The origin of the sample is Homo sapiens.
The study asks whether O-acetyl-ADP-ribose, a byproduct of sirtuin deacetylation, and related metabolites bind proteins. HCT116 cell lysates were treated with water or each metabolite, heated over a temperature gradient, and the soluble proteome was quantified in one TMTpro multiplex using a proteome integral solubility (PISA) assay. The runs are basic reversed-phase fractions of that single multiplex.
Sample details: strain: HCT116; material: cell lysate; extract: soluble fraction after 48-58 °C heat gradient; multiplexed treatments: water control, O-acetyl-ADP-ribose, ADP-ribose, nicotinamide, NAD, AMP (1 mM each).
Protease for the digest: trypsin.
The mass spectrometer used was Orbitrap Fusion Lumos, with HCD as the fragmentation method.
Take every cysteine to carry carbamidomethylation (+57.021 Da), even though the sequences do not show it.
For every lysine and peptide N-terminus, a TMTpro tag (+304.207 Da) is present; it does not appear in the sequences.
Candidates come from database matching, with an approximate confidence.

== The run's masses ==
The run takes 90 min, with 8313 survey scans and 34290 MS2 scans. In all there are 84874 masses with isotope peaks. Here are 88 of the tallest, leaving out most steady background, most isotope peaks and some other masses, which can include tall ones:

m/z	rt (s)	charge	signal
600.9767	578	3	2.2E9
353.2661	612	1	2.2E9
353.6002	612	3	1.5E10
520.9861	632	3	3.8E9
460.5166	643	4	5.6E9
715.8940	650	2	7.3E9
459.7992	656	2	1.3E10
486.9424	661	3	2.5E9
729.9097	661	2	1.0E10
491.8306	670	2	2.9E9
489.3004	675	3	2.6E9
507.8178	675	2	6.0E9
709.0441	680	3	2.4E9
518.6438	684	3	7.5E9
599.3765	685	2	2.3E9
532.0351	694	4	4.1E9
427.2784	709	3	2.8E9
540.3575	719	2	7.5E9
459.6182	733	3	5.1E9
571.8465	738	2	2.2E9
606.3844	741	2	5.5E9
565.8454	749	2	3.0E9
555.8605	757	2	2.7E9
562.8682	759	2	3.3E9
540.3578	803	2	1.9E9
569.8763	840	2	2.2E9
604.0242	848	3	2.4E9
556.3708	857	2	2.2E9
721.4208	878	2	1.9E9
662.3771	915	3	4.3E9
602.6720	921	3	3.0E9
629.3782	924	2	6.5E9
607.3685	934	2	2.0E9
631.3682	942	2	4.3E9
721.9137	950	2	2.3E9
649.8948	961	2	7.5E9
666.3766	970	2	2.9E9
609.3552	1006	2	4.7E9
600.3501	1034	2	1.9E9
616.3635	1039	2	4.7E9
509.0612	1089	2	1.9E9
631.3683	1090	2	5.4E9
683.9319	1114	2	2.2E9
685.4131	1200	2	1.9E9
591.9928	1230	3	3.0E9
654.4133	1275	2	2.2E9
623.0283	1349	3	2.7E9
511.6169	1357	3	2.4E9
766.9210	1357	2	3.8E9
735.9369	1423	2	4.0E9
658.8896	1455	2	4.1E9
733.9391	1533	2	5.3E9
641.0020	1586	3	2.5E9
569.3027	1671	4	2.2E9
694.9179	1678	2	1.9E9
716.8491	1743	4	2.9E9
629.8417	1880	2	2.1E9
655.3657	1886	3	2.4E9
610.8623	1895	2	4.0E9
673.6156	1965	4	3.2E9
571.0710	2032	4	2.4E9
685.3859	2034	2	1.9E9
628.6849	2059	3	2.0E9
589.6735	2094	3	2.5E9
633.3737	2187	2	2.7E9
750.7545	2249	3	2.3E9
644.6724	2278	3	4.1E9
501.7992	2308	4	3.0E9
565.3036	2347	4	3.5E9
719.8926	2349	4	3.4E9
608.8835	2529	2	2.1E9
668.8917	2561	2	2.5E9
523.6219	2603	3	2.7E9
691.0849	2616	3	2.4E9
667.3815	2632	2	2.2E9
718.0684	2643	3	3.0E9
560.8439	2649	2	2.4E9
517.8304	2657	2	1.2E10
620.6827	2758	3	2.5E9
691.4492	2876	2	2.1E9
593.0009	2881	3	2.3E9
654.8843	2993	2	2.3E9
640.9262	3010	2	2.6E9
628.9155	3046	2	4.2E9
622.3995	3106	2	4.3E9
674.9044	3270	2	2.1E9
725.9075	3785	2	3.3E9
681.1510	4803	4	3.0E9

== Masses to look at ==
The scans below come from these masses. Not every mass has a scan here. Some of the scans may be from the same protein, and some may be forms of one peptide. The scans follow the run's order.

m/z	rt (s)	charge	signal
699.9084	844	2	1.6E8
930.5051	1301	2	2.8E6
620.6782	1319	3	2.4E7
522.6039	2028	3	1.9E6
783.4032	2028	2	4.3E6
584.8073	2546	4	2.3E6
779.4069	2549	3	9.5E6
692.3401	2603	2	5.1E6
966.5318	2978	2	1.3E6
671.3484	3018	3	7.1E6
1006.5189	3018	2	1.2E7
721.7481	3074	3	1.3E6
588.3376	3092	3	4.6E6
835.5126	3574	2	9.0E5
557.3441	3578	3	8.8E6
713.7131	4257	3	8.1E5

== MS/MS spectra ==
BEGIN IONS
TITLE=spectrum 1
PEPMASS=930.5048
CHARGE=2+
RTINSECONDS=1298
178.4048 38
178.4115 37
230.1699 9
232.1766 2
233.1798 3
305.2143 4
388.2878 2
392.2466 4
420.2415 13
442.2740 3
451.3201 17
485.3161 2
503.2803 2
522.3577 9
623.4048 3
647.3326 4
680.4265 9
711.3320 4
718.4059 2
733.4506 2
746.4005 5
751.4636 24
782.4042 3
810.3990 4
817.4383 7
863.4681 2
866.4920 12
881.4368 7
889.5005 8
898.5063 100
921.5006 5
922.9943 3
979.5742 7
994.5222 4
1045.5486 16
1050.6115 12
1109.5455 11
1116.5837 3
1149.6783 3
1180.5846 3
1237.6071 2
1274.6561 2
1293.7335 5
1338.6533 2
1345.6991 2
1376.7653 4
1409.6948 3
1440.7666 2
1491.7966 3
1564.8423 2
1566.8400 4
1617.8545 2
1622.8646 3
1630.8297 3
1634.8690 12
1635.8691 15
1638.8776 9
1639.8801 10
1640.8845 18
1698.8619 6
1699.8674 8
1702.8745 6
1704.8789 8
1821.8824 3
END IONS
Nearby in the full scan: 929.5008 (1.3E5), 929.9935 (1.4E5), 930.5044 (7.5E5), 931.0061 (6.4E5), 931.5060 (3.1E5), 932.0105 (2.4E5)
Ion assignments:
451.3201: y1 +K
522.3577: y2 +A
623.4048: y3 +T
680.4265: y4 +G
751.4636: y5 +A
866.4920: y6 +D
979.5742: y7 +L
1050.6115: y8 +A
1149.6783: y9 +V
1293.7335: y11 +GS
1440.7666: y12 +M(+15.99)
420.2415: b1 +D
711.3320: b4 +M(+15.99)GS
810.3990: b5 +V
881.4368: b6 +A
994.5222: b7 +L
1109.5455: b8 +D
1180.5846: b9 +A
1237.6071: b10 +G
1338.6533: b11 +T
1409.6948: b12 +A
733.4506: y5-18
1376.7653: y12-64
503.2803: b2-64
647.3326: b4-64
746.4005: b5-64
817.4383: b6-64
1045.5486: b8-64
1116.5837: b9-64
1274.6561: b11-64
1345.6991: b12-64
392.2466: a1
782.4042: a5
898.5063: parent-64^2
921.5006: parent-18^2
305.2143: whole tag
Ranking:
#1 DM(+15.99)GSVALDAGTAK (99%)
Source protein: GPN-loop GTPase 1 (GPN1, Q9HCN4)

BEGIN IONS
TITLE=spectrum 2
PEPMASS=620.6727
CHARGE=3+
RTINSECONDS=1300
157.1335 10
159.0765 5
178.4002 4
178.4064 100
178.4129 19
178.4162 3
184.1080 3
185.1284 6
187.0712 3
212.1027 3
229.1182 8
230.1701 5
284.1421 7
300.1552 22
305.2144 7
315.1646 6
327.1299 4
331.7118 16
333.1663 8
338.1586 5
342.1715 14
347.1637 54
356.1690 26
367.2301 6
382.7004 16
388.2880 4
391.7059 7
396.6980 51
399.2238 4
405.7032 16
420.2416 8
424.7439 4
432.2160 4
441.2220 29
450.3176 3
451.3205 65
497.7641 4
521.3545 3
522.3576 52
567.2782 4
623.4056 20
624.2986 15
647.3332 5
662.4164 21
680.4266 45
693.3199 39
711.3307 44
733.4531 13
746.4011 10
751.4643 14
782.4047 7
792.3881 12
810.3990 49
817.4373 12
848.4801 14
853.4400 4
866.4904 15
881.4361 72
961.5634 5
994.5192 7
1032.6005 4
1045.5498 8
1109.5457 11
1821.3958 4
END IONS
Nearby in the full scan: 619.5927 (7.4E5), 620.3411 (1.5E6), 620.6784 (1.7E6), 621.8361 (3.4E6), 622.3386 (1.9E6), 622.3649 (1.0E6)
The same neutral mass as scan 1, at another charge and at about the same time. Recurring here: scan 1's b7, b8, y1, y2, y3, y4, y5 and y6.
Ion assignments:
451.3205: y1 +K
522.3576: y2 +A
623.4056: y3 +T
680.4266: y4 +G
751.4643: y5 +A
866.4904: y6 +D
420.2416: b1 +D
567.2782: b2 +M(+15.99)
624.2986: b3 +G
711.3307: b4 +S
810.3990: b5 +V
881.4361: b6 +A
994.5192: b7 +L
1109.5457: b8 +D
662.4164: y4-18
331.7118: y4-18^2
733.4531: y5-18
367.2301: y5-18^2
848.4801: y6-18
424.7439: y6-18^2
961.5634: y7-18
1032.6005: y8-18
647.3332: b4-64
693.3199: b4-18
746.4011: b5-64
792.3881: b5-18
817.4373: b6-64
1045.5498: b8-64
782.4047: a5
853.4400: a6
157.1335: internal AL-28
159.0765: internal GT
185.1284: internal AL
187.0712: internal DA
229.1182: internal LD
300.1552: internal ALD
315.1646: internal GSVA
399.2238: internal VALD
305.2144: whole tag
Ranking:
#1 DM(+15.99)GSVALDAGTAK (99%)
Source protein: GPN-loop GTPase 1 (GPN1, Q9HCN4)

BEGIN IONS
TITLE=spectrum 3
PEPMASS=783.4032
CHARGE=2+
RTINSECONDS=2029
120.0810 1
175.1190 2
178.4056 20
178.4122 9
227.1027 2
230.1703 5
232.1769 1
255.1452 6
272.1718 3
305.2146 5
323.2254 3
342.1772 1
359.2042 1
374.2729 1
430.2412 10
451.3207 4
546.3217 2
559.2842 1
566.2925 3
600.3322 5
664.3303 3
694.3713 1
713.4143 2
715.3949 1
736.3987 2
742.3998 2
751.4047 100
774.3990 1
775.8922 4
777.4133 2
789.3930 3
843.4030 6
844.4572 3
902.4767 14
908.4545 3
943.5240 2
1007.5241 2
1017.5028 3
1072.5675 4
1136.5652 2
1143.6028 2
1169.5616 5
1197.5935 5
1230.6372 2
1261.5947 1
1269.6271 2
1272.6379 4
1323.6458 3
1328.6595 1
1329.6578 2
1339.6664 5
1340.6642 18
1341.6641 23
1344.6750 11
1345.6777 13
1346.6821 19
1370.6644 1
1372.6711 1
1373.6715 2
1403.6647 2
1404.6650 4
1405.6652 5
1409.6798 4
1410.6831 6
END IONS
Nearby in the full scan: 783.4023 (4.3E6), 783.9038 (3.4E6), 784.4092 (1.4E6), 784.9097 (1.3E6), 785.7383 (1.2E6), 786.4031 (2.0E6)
Ion assignments:
175.1190: y1 +R
272.1718: y2 +P
359.2042: y3 +S
430.2412: y4 +A
559.2842: y5 +E
789.3930: y7 +MV
902.4767: y8 +L
1017.5028: y9 +D
664.3303: b3 +PM(+15.99)D
777.4133: b4 +L
908.4545: b5 +M
1007.5241: b6 +V
1136.5652: b7 +E
255.1452: y2-17
342.1772: y3-17
600.3322: b3-64
713.4143: b4-64
844.4572: b5-64
943.5240: b6-64
1072.5675: b7-64
1143.6028: b8-64
1230.6372: b9-64
1373.6715: b10-18
374.2729: a1
751.4047: parent-64^2
774.3990: parent-18^2
305.2146: whole tag
Ranking:
#1 PM(+15.99)DLMVEASPR (98%)
Source protein: Serine/threonine-protein phosphatase 2A 55 kDa regulatory subunit B alpha isoform (PPP2R2A, P63151) (or a close relative)

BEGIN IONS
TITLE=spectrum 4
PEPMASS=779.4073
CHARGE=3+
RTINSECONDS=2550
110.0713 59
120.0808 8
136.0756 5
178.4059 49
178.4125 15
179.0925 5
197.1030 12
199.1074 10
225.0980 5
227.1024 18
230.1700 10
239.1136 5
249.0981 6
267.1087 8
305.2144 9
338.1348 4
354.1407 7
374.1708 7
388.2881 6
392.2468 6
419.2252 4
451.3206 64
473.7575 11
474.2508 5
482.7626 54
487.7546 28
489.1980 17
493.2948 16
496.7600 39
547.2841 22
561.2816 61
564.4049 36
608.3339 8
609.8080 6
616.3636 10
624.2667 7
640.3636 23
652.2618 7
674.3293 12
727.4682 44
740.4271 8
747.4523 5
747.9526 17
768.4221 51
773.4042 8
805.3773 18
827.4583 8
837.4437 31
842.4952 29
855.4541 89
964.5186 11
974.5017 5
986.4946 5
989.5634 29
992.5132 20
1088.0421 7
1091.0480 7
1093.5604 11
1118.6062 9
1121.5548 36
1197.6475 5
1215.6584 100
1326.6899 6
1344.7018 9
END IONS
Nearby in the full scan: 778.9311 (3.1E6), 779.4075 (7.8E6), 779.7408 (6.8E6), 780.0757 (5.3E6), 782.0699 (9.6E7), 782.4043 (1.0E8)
Ion assignments:
451.3206: y1 +K
564.4049: y2 +L
727.4682: y3 +Y
842.4952: y4 +D
989.5634: y5 +F
1118.6062: y6 +E
1215.6584: y7 +P
608.3339: y7^2
1344.7018: y8 +E
392.2468: b1 +S
493.2948: b2 +T
640.3636: b3 +F
768.4221: b4 +Q
855.4541: b5 +S
992.5132: b6 +H
496.7600: b6^2
1121.5548: b7 +E
561.2816: b7^2
609.8080: b8^2 +P
674.3293: b9^2 +E
805.3773: b11^2 +FD
1197.6475: y7-18
1326.6899: y8-18
837.4437: b5-18
974.5017: b6-18
487.7546: b6-18^2
740.4271: a4
827.4583: a5
964.5186: a6
1093.5604: a7
773.4042: parent-18^3
197.1030: internal SH-28
199.1074: internal EP-28
225.0980: internal SH
227.1024: internal EP
239.1136: internal HE-28
249.0981: internal HE-18
267.1087: internal HE
354.1407: internal SHE
374.1708: internal PEF
489.1980: internal PEFD
652.2618: internal PEFDY
110.0713: imm H
120.0808: imm F
136.0756: imm Y
305.2144: whole tag
Ranking:
#1 STFQSHEPEFDYLK (99%)
Source protein: Serine/threonine-protein phosphatase 2A 55 kDa regulatory subunit B alpha isoform (PPP2R2A, P63151) (or a close relative)

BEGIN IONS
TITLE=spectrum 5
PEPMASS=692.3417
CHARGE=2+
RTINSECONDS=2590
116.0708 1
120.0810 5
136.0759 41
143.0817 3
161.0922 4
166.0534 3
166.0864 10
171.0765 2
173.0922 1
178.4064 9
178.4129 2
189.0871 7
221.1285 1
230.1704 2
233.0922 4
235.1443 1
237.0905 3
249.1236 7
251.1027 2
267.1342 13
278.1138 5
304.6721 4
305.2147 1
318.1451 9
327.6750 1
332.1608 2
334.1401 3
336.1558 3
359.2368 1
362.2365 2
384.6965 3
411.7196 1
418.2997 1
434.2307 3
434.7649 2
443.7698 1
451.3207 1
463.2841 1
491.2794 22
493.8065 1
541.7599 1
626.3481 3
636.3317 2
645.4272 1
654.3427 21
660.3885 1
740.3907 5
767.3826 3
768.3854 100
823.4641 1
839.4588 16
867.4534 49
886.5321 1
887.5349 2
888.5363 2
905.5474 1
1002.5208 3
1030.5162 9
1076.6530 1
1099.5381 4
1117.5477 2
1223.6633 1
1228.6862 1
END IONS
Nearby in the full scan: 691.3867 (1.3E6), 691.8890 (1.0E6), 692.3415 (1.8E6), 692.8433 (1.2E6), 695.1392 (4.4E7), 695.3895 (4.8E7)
Ion assignments:
166.0864: y1 +F
267.1342: y2 +T
362.2365: b1 +G
491.2794: b2 +E
654.3427: b3 +Y
768.3854: b4 +N
867.4534: b5 +V
1030.5162: b6 +Y
1117.5477: b7 +S
249.1236: y2-18
336.1558: y3-18
636.3317: b3-18
1099.5381: b7-18
463.2841: a2
626.3481: a3
740.3907: a4
839.4588: a5
1002.5208: a6
161.0922: internal ST-28
171.0765: internal ST-18
189.0871: internal ST
233.0922: internal YS-18
251.1027: internal YS
278.1138: internal YN
120.0810: imm F
136.0759: imm Y
305.2147: whole tag
Ranking:
#1 GEYNVYSTF (99%)
Source protein: Serine/threonine-protein phosphatase 2A 55 kDa regulatory subunit B alpha isoform (PPP2R2A, P63151) (or a close relative)

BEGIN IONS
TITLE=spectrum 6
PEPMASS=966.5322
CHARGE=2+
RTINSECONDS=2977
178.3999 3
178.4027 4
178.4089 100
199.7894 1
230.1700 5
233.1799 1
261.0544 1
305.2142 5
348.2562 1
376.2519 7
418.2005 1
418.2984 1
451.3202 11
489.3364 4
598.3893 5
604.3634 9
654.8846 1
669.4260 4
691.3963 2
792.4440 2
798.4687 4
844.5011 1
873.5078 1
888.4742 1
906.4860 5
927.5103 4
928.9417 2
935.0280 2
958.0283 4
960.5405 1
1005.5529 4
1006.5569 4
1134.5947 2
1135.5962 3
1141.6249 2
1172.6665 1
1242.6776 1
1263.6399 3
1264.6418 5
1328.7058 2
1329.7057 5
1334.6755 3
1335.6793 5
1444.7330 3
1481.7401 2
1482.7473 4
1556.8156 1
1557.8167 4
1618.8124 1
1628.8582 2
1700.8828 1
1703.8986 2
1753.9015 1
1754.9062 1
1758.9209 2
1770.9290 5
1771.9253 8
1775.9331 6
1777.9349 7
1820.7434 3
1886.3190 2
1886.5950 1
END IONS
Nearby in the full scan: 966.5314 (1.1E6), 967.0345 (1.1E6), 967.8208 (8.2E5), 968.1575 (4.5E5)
Ion assignments:
451.3202: y1 +K
598.3893: y2 +F
669.4260: y3 +A
798.4687: y4 +E
927.5103: y5 +E
1328.7058: y9
1556.8156: y11 +LD
376.2519: b1 +A
489.3364: b2 +L
604.3634: b3 +D
691.3963: b4 +S
792.4440: b5 +T
906.4860: b6 +N
1005.5529: b7 +V
1134.5947: b8 +E
1263.6399: b9 +E
1334.6755: b10 +A
1481.7401: b11 +F
888.4742: b6-18
348.2562: a1
958.0283: parent-17^2
305.2142: whole tag
1006.5569: b7 13C
Ranking:
#1 ALDSTNVEEAFK (99%)
Source protein: Ras-related protein Rab-11B (RAB11B, Q15907)

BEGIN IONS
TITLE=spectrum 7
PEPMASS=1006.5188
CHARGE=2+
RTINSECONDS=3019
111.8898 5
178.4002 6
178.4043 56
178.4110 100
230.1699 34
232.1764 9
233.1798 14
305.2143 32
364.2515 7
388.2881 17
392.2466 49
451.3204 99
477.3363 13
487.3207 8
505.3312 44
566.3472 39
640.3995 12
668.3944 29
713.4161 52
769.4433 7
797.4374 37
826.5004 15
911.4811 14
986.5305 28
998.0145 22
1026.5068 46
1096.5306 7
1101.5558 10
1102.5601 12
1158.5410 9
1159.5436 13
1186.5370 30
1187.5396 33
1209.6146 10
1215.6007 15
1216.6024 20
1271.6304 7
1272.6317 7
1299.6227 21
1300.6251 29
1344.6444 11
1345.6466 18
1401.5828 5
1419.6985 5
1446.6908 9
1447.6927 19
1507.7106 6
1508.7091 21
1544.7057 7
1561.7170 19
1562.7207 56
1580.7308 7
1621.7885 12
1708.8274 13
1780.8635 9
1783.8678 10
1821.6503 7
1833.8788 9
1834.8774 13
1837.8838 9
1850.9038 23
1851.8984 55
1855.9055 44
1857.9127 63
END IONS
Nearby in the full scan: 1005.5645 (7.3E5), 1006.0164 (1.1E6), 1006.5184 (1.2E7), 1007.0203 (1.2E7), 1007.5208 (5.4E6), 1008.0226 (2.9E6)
Ion assignments:
451.3204: y1 +K
566.3472: y2 +D
713.4161: y3 +F
826.5004: y4 +I
986.5305: y5 +C
1101.5558: y6 +D
1215.6007: y7 +N
1344.6444: y8 +E
1507.7106: y9 +Y
392.2466: b1 +S
505.3312: b2 +L
668.3944: b3 +Y
797.4374: b4 +E
911.4811: b5 +N
1026.5068: b6 +D
1186.5370: b7 +C
1299.6227: b8 +I
1446.6908: b9 +F
1561.7170: b10 +D
487.3207: b2-18
364.2515: a1
477.3363: a2
640.3995: a3
769.4433: a4
1158.5410: a7
1271.6304: a8
998.0145: parent-17^2
305.2143: whole tag
1102.5601: y6 13C
1159.5436: a7 13C
1187.5396: b7 13C
1216.6024: y7 13C
1272.6317: a8 13C
1300.6251: b8 13C
1345.6466: y8 13C
Ranking:
#1 SLYENDCIFDK (99%)
Source protein: Serine/threonine-protein phosphatase 2A 55 kDa regulatory subunit B alpha isoform (PPP2R2A, P63151) (or a close relative)

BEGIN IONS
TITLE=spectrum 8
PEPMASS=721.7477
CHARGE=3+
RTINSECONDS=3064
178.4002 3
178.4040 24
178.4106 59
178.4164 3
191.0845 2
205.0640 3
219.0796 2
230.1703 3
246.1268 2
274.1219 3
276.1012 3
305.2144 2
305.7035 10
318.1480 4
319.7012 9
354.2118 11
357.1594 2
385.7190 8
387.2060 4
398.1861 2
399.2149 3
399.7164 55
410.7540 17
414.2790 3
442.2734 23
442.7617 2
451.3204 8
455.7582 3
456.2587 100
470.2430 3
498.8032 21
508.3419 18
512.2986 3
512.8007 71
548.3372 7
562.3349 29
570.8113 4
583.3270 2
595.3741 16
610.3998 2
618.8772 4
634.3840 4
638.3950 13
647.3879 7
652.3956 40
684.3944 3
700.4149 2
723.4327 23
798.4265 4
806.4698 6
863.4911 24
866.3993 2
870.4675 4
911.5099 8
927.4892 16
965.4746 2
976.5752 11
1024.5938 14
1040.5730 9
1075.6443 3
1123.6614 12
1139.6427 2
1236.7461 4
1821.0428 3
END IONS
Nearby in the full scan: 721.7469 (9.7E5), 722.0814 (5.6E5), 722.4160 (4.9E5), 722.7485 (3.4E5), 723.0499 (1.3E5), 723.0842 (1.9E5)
Ion assignments:
451.3204: y1 +K
508.3419: y2 +G
595.3741: y3 +S
652.3956: y4 +G
723.4327: y5 +A
870.4675: y6 +M(+15.99)
927.4892: y7 +G
1040.5730: y8 +L
1139.6427: y9 +V
442.2734: b1 +H
638.3950: b3 +PV
319.7012: b3^2
798.4265: b4 +C
399.7164: b4^2
911.5099: b5 +L
456.2587: b5^2
1024.5938: b6 +L
512.8007: b6^2
1123.6614: b7 +V
562.3349: b7^2
1236.7461: b8 +L
618.8772: b8^2
647.3879: b9^2 +G
634.3840: y4-18
806.4698: y6-64
863.4911: y7-64
976.5752: y8-64
1075.6443: y9-64
414.2790: a1
610.3998: a3
700.4149: parent-64^3
191.0845: internal M(+15.99)A-28
205.0640: internal GM(+15.99)
219.0796: internal M(+15.99)A
246.1268: internal CL-28
274.1219: internal CL
276.1012: internal GM(+15.99)A
318.1480: internal LGM(+15.99)
357.1594: internal PVC
387.2060: internal CLL
470.2430: internal PVCL
583.3270: internal PVCLL
305.2144: whole tag
Ranking:
#1 HPVCLLVLGM(+15.99)AGSGK (99%)
Source protein: GPN-loop GTPase 1 (GPN1, Q9HCN4)

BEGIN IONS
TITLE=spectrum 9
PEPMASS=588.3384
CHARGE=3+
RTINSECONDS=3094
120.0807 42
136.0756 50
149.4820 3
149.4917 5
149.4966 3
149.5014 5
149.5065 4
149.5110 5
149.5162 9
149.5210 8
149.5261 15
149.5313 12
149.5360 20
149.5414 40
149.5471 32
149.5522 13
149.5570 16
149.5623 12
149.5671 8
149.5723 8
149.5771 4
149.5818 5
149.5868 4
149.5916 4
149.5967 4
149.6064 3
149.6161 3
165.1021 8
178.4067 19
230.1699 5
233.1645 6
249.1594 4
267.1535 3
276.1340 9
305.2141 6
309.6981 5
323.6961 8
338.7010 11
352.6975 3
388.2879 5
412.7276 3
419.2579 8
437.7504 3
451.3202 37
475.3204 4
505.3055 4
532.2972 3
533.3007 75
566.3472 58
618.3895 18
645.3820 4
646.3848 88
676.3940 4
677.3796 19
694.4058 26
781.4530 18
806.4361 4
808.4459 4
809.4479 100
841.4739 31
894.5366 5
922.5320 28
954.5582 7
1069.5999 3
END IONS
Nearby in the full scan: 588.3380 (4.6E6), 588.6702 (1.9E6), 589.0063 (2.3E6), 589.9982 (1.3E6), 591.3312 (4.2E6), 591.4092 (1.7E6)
Ion assignments:
451.3202: y1 +K
566.3472: y2 +D
694.4058: y3 +Q
841.4739: y4 +F
954.5582: y5 +I
419.2579: b1 +N
533.3007: b2 +N
646.3848: b3 +L
809.4479: b4 +Y
922.5320: b5 +I
1069.5999: b6 +F
676.3940: y3-18
677.3796: y3-17
338.7010: y3-18^2
412.7276: y4-17^2
505.3055: a2
618.3895: a3
781.4530: a4
894.5366: a5
276.1340: internal FQ
120.0807: imm F
136.0756: imm Y
305.2141: whole tag
Ranking:
#1 NNLYIFQDK (99%)
Source protein: Serine/threonine-protein phosphatase 2A 55 kDa regulatory subunit B alpha isoform (PPP2R2A, P63151) (or a close relative)

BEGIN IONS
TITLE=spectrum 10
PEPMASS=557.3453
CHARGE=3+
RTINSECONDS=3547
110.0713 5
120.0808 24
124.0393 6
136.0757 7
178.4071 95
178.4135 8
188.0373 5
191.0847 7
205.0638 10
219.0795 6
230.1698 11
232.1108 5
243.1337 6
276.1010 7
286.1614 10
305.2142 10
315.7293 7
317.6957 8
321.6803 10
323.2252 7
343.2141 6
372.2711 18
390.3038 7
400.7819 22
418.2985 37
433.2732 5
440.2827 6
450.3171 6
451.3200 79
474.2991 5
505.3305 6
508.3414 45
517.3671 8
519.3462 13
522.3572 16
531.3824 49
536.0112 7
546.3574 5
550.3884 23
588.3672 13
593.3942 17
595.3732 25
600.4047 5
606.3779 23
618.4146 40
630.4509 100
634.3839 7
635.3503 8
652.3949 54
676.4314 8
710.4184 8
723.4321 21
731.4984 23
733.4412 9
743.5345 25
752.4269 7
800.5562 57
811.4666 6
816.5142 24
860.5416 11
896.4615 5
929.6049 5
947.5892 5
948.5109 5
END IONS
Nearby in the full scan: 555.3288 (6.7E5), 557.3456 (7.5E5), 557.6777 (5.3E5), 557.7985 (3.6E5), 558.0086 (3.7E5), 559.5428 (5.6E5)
Compared with scan 8, this peptide measures about 493.21 Da lighter. Shared peaks include scan 8's y1, y2, y3, y4 and y5. Shifted by that mass: that scan's b5 to 418.2985 (b1 here), b6 to 531.3824 (b2 here), b7 to 630.4509 (b3 here), b8 to 743.5345 (b4 here).
Ion assignments:
451.3200: y1 +K
508.3414: y2 +G
595.3732: y3 +S
652.3949: y4 +G
723.4321: y5 +A
418.2985: b1 +L
531.3824: b2 +L
630.4509: b3 +V
743.5345: b4 +L
800.5562: b5 +G
947.5892: b6 +M(+15.99)
634.3839: y4-18
317.6957: y4-18^2
390.3038: a1
536.0112: parent-64^3
191.0847: internal M(+15.99)A-28
205.0638: internal GM(+15.99)
219.0795: internal M(+15.99)A
276.1010: internal GM(+15.99)A
305.2142: whole tag
Ranking:
#1 LLVLGM(+15.99)AGSGK (99%)
Source protein: GPN-loop GTPase 1 (GPN1, Q9HCN4)

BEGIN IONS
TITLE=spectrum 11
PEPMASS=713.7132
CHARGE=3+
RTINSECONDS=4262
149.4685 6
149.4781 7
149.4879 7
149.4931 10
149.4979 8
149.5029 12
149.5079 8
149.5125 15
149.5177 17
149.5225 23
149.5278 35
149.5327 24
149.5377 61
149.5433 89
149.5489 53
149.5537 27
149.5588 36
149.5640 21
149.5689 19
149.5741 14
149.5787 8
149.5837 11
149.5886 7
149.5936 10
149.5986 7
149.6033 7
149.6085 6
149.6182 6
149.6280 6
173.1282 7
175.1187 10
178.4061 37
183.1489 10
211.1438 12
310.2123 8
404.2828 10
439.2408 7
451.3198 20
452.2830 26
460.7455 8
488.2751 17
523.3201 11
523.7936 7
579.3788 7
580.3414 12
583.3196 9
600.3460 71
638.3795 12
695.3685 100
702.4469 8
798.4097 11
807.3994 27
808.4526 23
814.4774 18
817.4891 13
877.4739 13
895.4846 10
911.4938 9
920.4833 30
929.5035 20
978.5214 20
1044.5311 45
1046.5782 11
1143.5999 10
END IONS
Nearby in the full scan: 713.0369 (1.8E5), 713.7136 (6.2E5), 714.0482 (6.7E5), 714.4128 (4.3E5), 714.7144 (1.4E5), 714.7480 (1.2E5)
Ion assignments:
175.1187: y1 +R
600.3460: y5
814.4774: y7 +TL
929.5035: y8 +D
1044.5311: y9 +D
1143.5999: y10 +V
452.2830: b1 +F
523.3201: b2 +A
580.3414: b3 +G
695.3685: b4 +D
808.4526: b5 +I
895.4846: b6 +S
583.3196: y5-17
911.4938: y8-18
877.4739: b6-18
978.5214: b7-18
Ranking:
#1 FAGDISTVDDTLPQSLR (99%)
Source protein: ATP-binding cassette sub-family C member 2 (ABCC2, Q92887)

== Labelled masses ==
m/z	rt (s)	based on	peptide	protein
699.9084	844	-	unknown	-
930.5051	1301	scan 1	DM(+15.99)GSVALDAGTAK	GPN1
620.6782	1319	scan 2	DM(+15.99)GSVALDAGTAK	GPN1
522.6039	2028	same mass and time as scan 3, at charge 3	PM(+15.99)DLMVEASPR	PPP2R2A (or a close relative)
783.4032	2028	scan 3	PM(+15.99)DLMVEASPR	PPP2R2A (or a close relative)
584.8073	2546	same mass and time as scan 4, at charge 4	STFQSHEPEFDYLK	PPP2R2A (or a close relative)
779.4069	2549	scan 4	STFQSHEPEFDYLK	PPP2R2A (or a close relative)
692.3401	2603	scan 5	GEYNVYSTF	PPP2R2A (or a close relative)
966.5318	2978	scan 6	ALDSTNVEEAFK	RAB11B
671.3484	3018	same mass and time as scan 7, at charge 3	SLYENDCIFDK	PPP2R2A (or a close relative)
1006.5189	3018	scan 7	SLYENDCIFDK	PPP2R2A (or a close relative)
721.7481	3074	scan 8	HPVCLLVLGM(+15.99)AGSGK	GPN1
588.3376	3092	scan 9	NNLYIFQDK	PPP2R2A (or a close relative)
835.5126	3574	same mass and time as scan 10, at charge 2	LLVLGM(+15.99)AGSGK	GPN1
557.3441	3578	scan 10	LLVLGM(+15.99)AGSGK	GPN1
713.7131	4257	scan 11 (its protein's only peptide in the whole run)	FAGDISTVDDTLPQSLR	ABCC2 (rests on one peptide)

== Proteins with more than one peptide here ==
- Scans 1, 2, 8 and 10: 3 peptides of GPN-loop GTPase 1 (GPN1, Q9HCN4). These scans cover residues 18-32 and 298-310 of its 374 residues.
- Scans 3, 4, 5, 7 and 9: 5 peptides of Serine/threonine-protein phosphatase 2A 55 kDa regulatory subunit B alpha isoform (PPP2R2A, P63151). These scans cover residues 69-88, 159-169, 335-345 and 437-445 of its 447 residues. Each could also come from a close relative.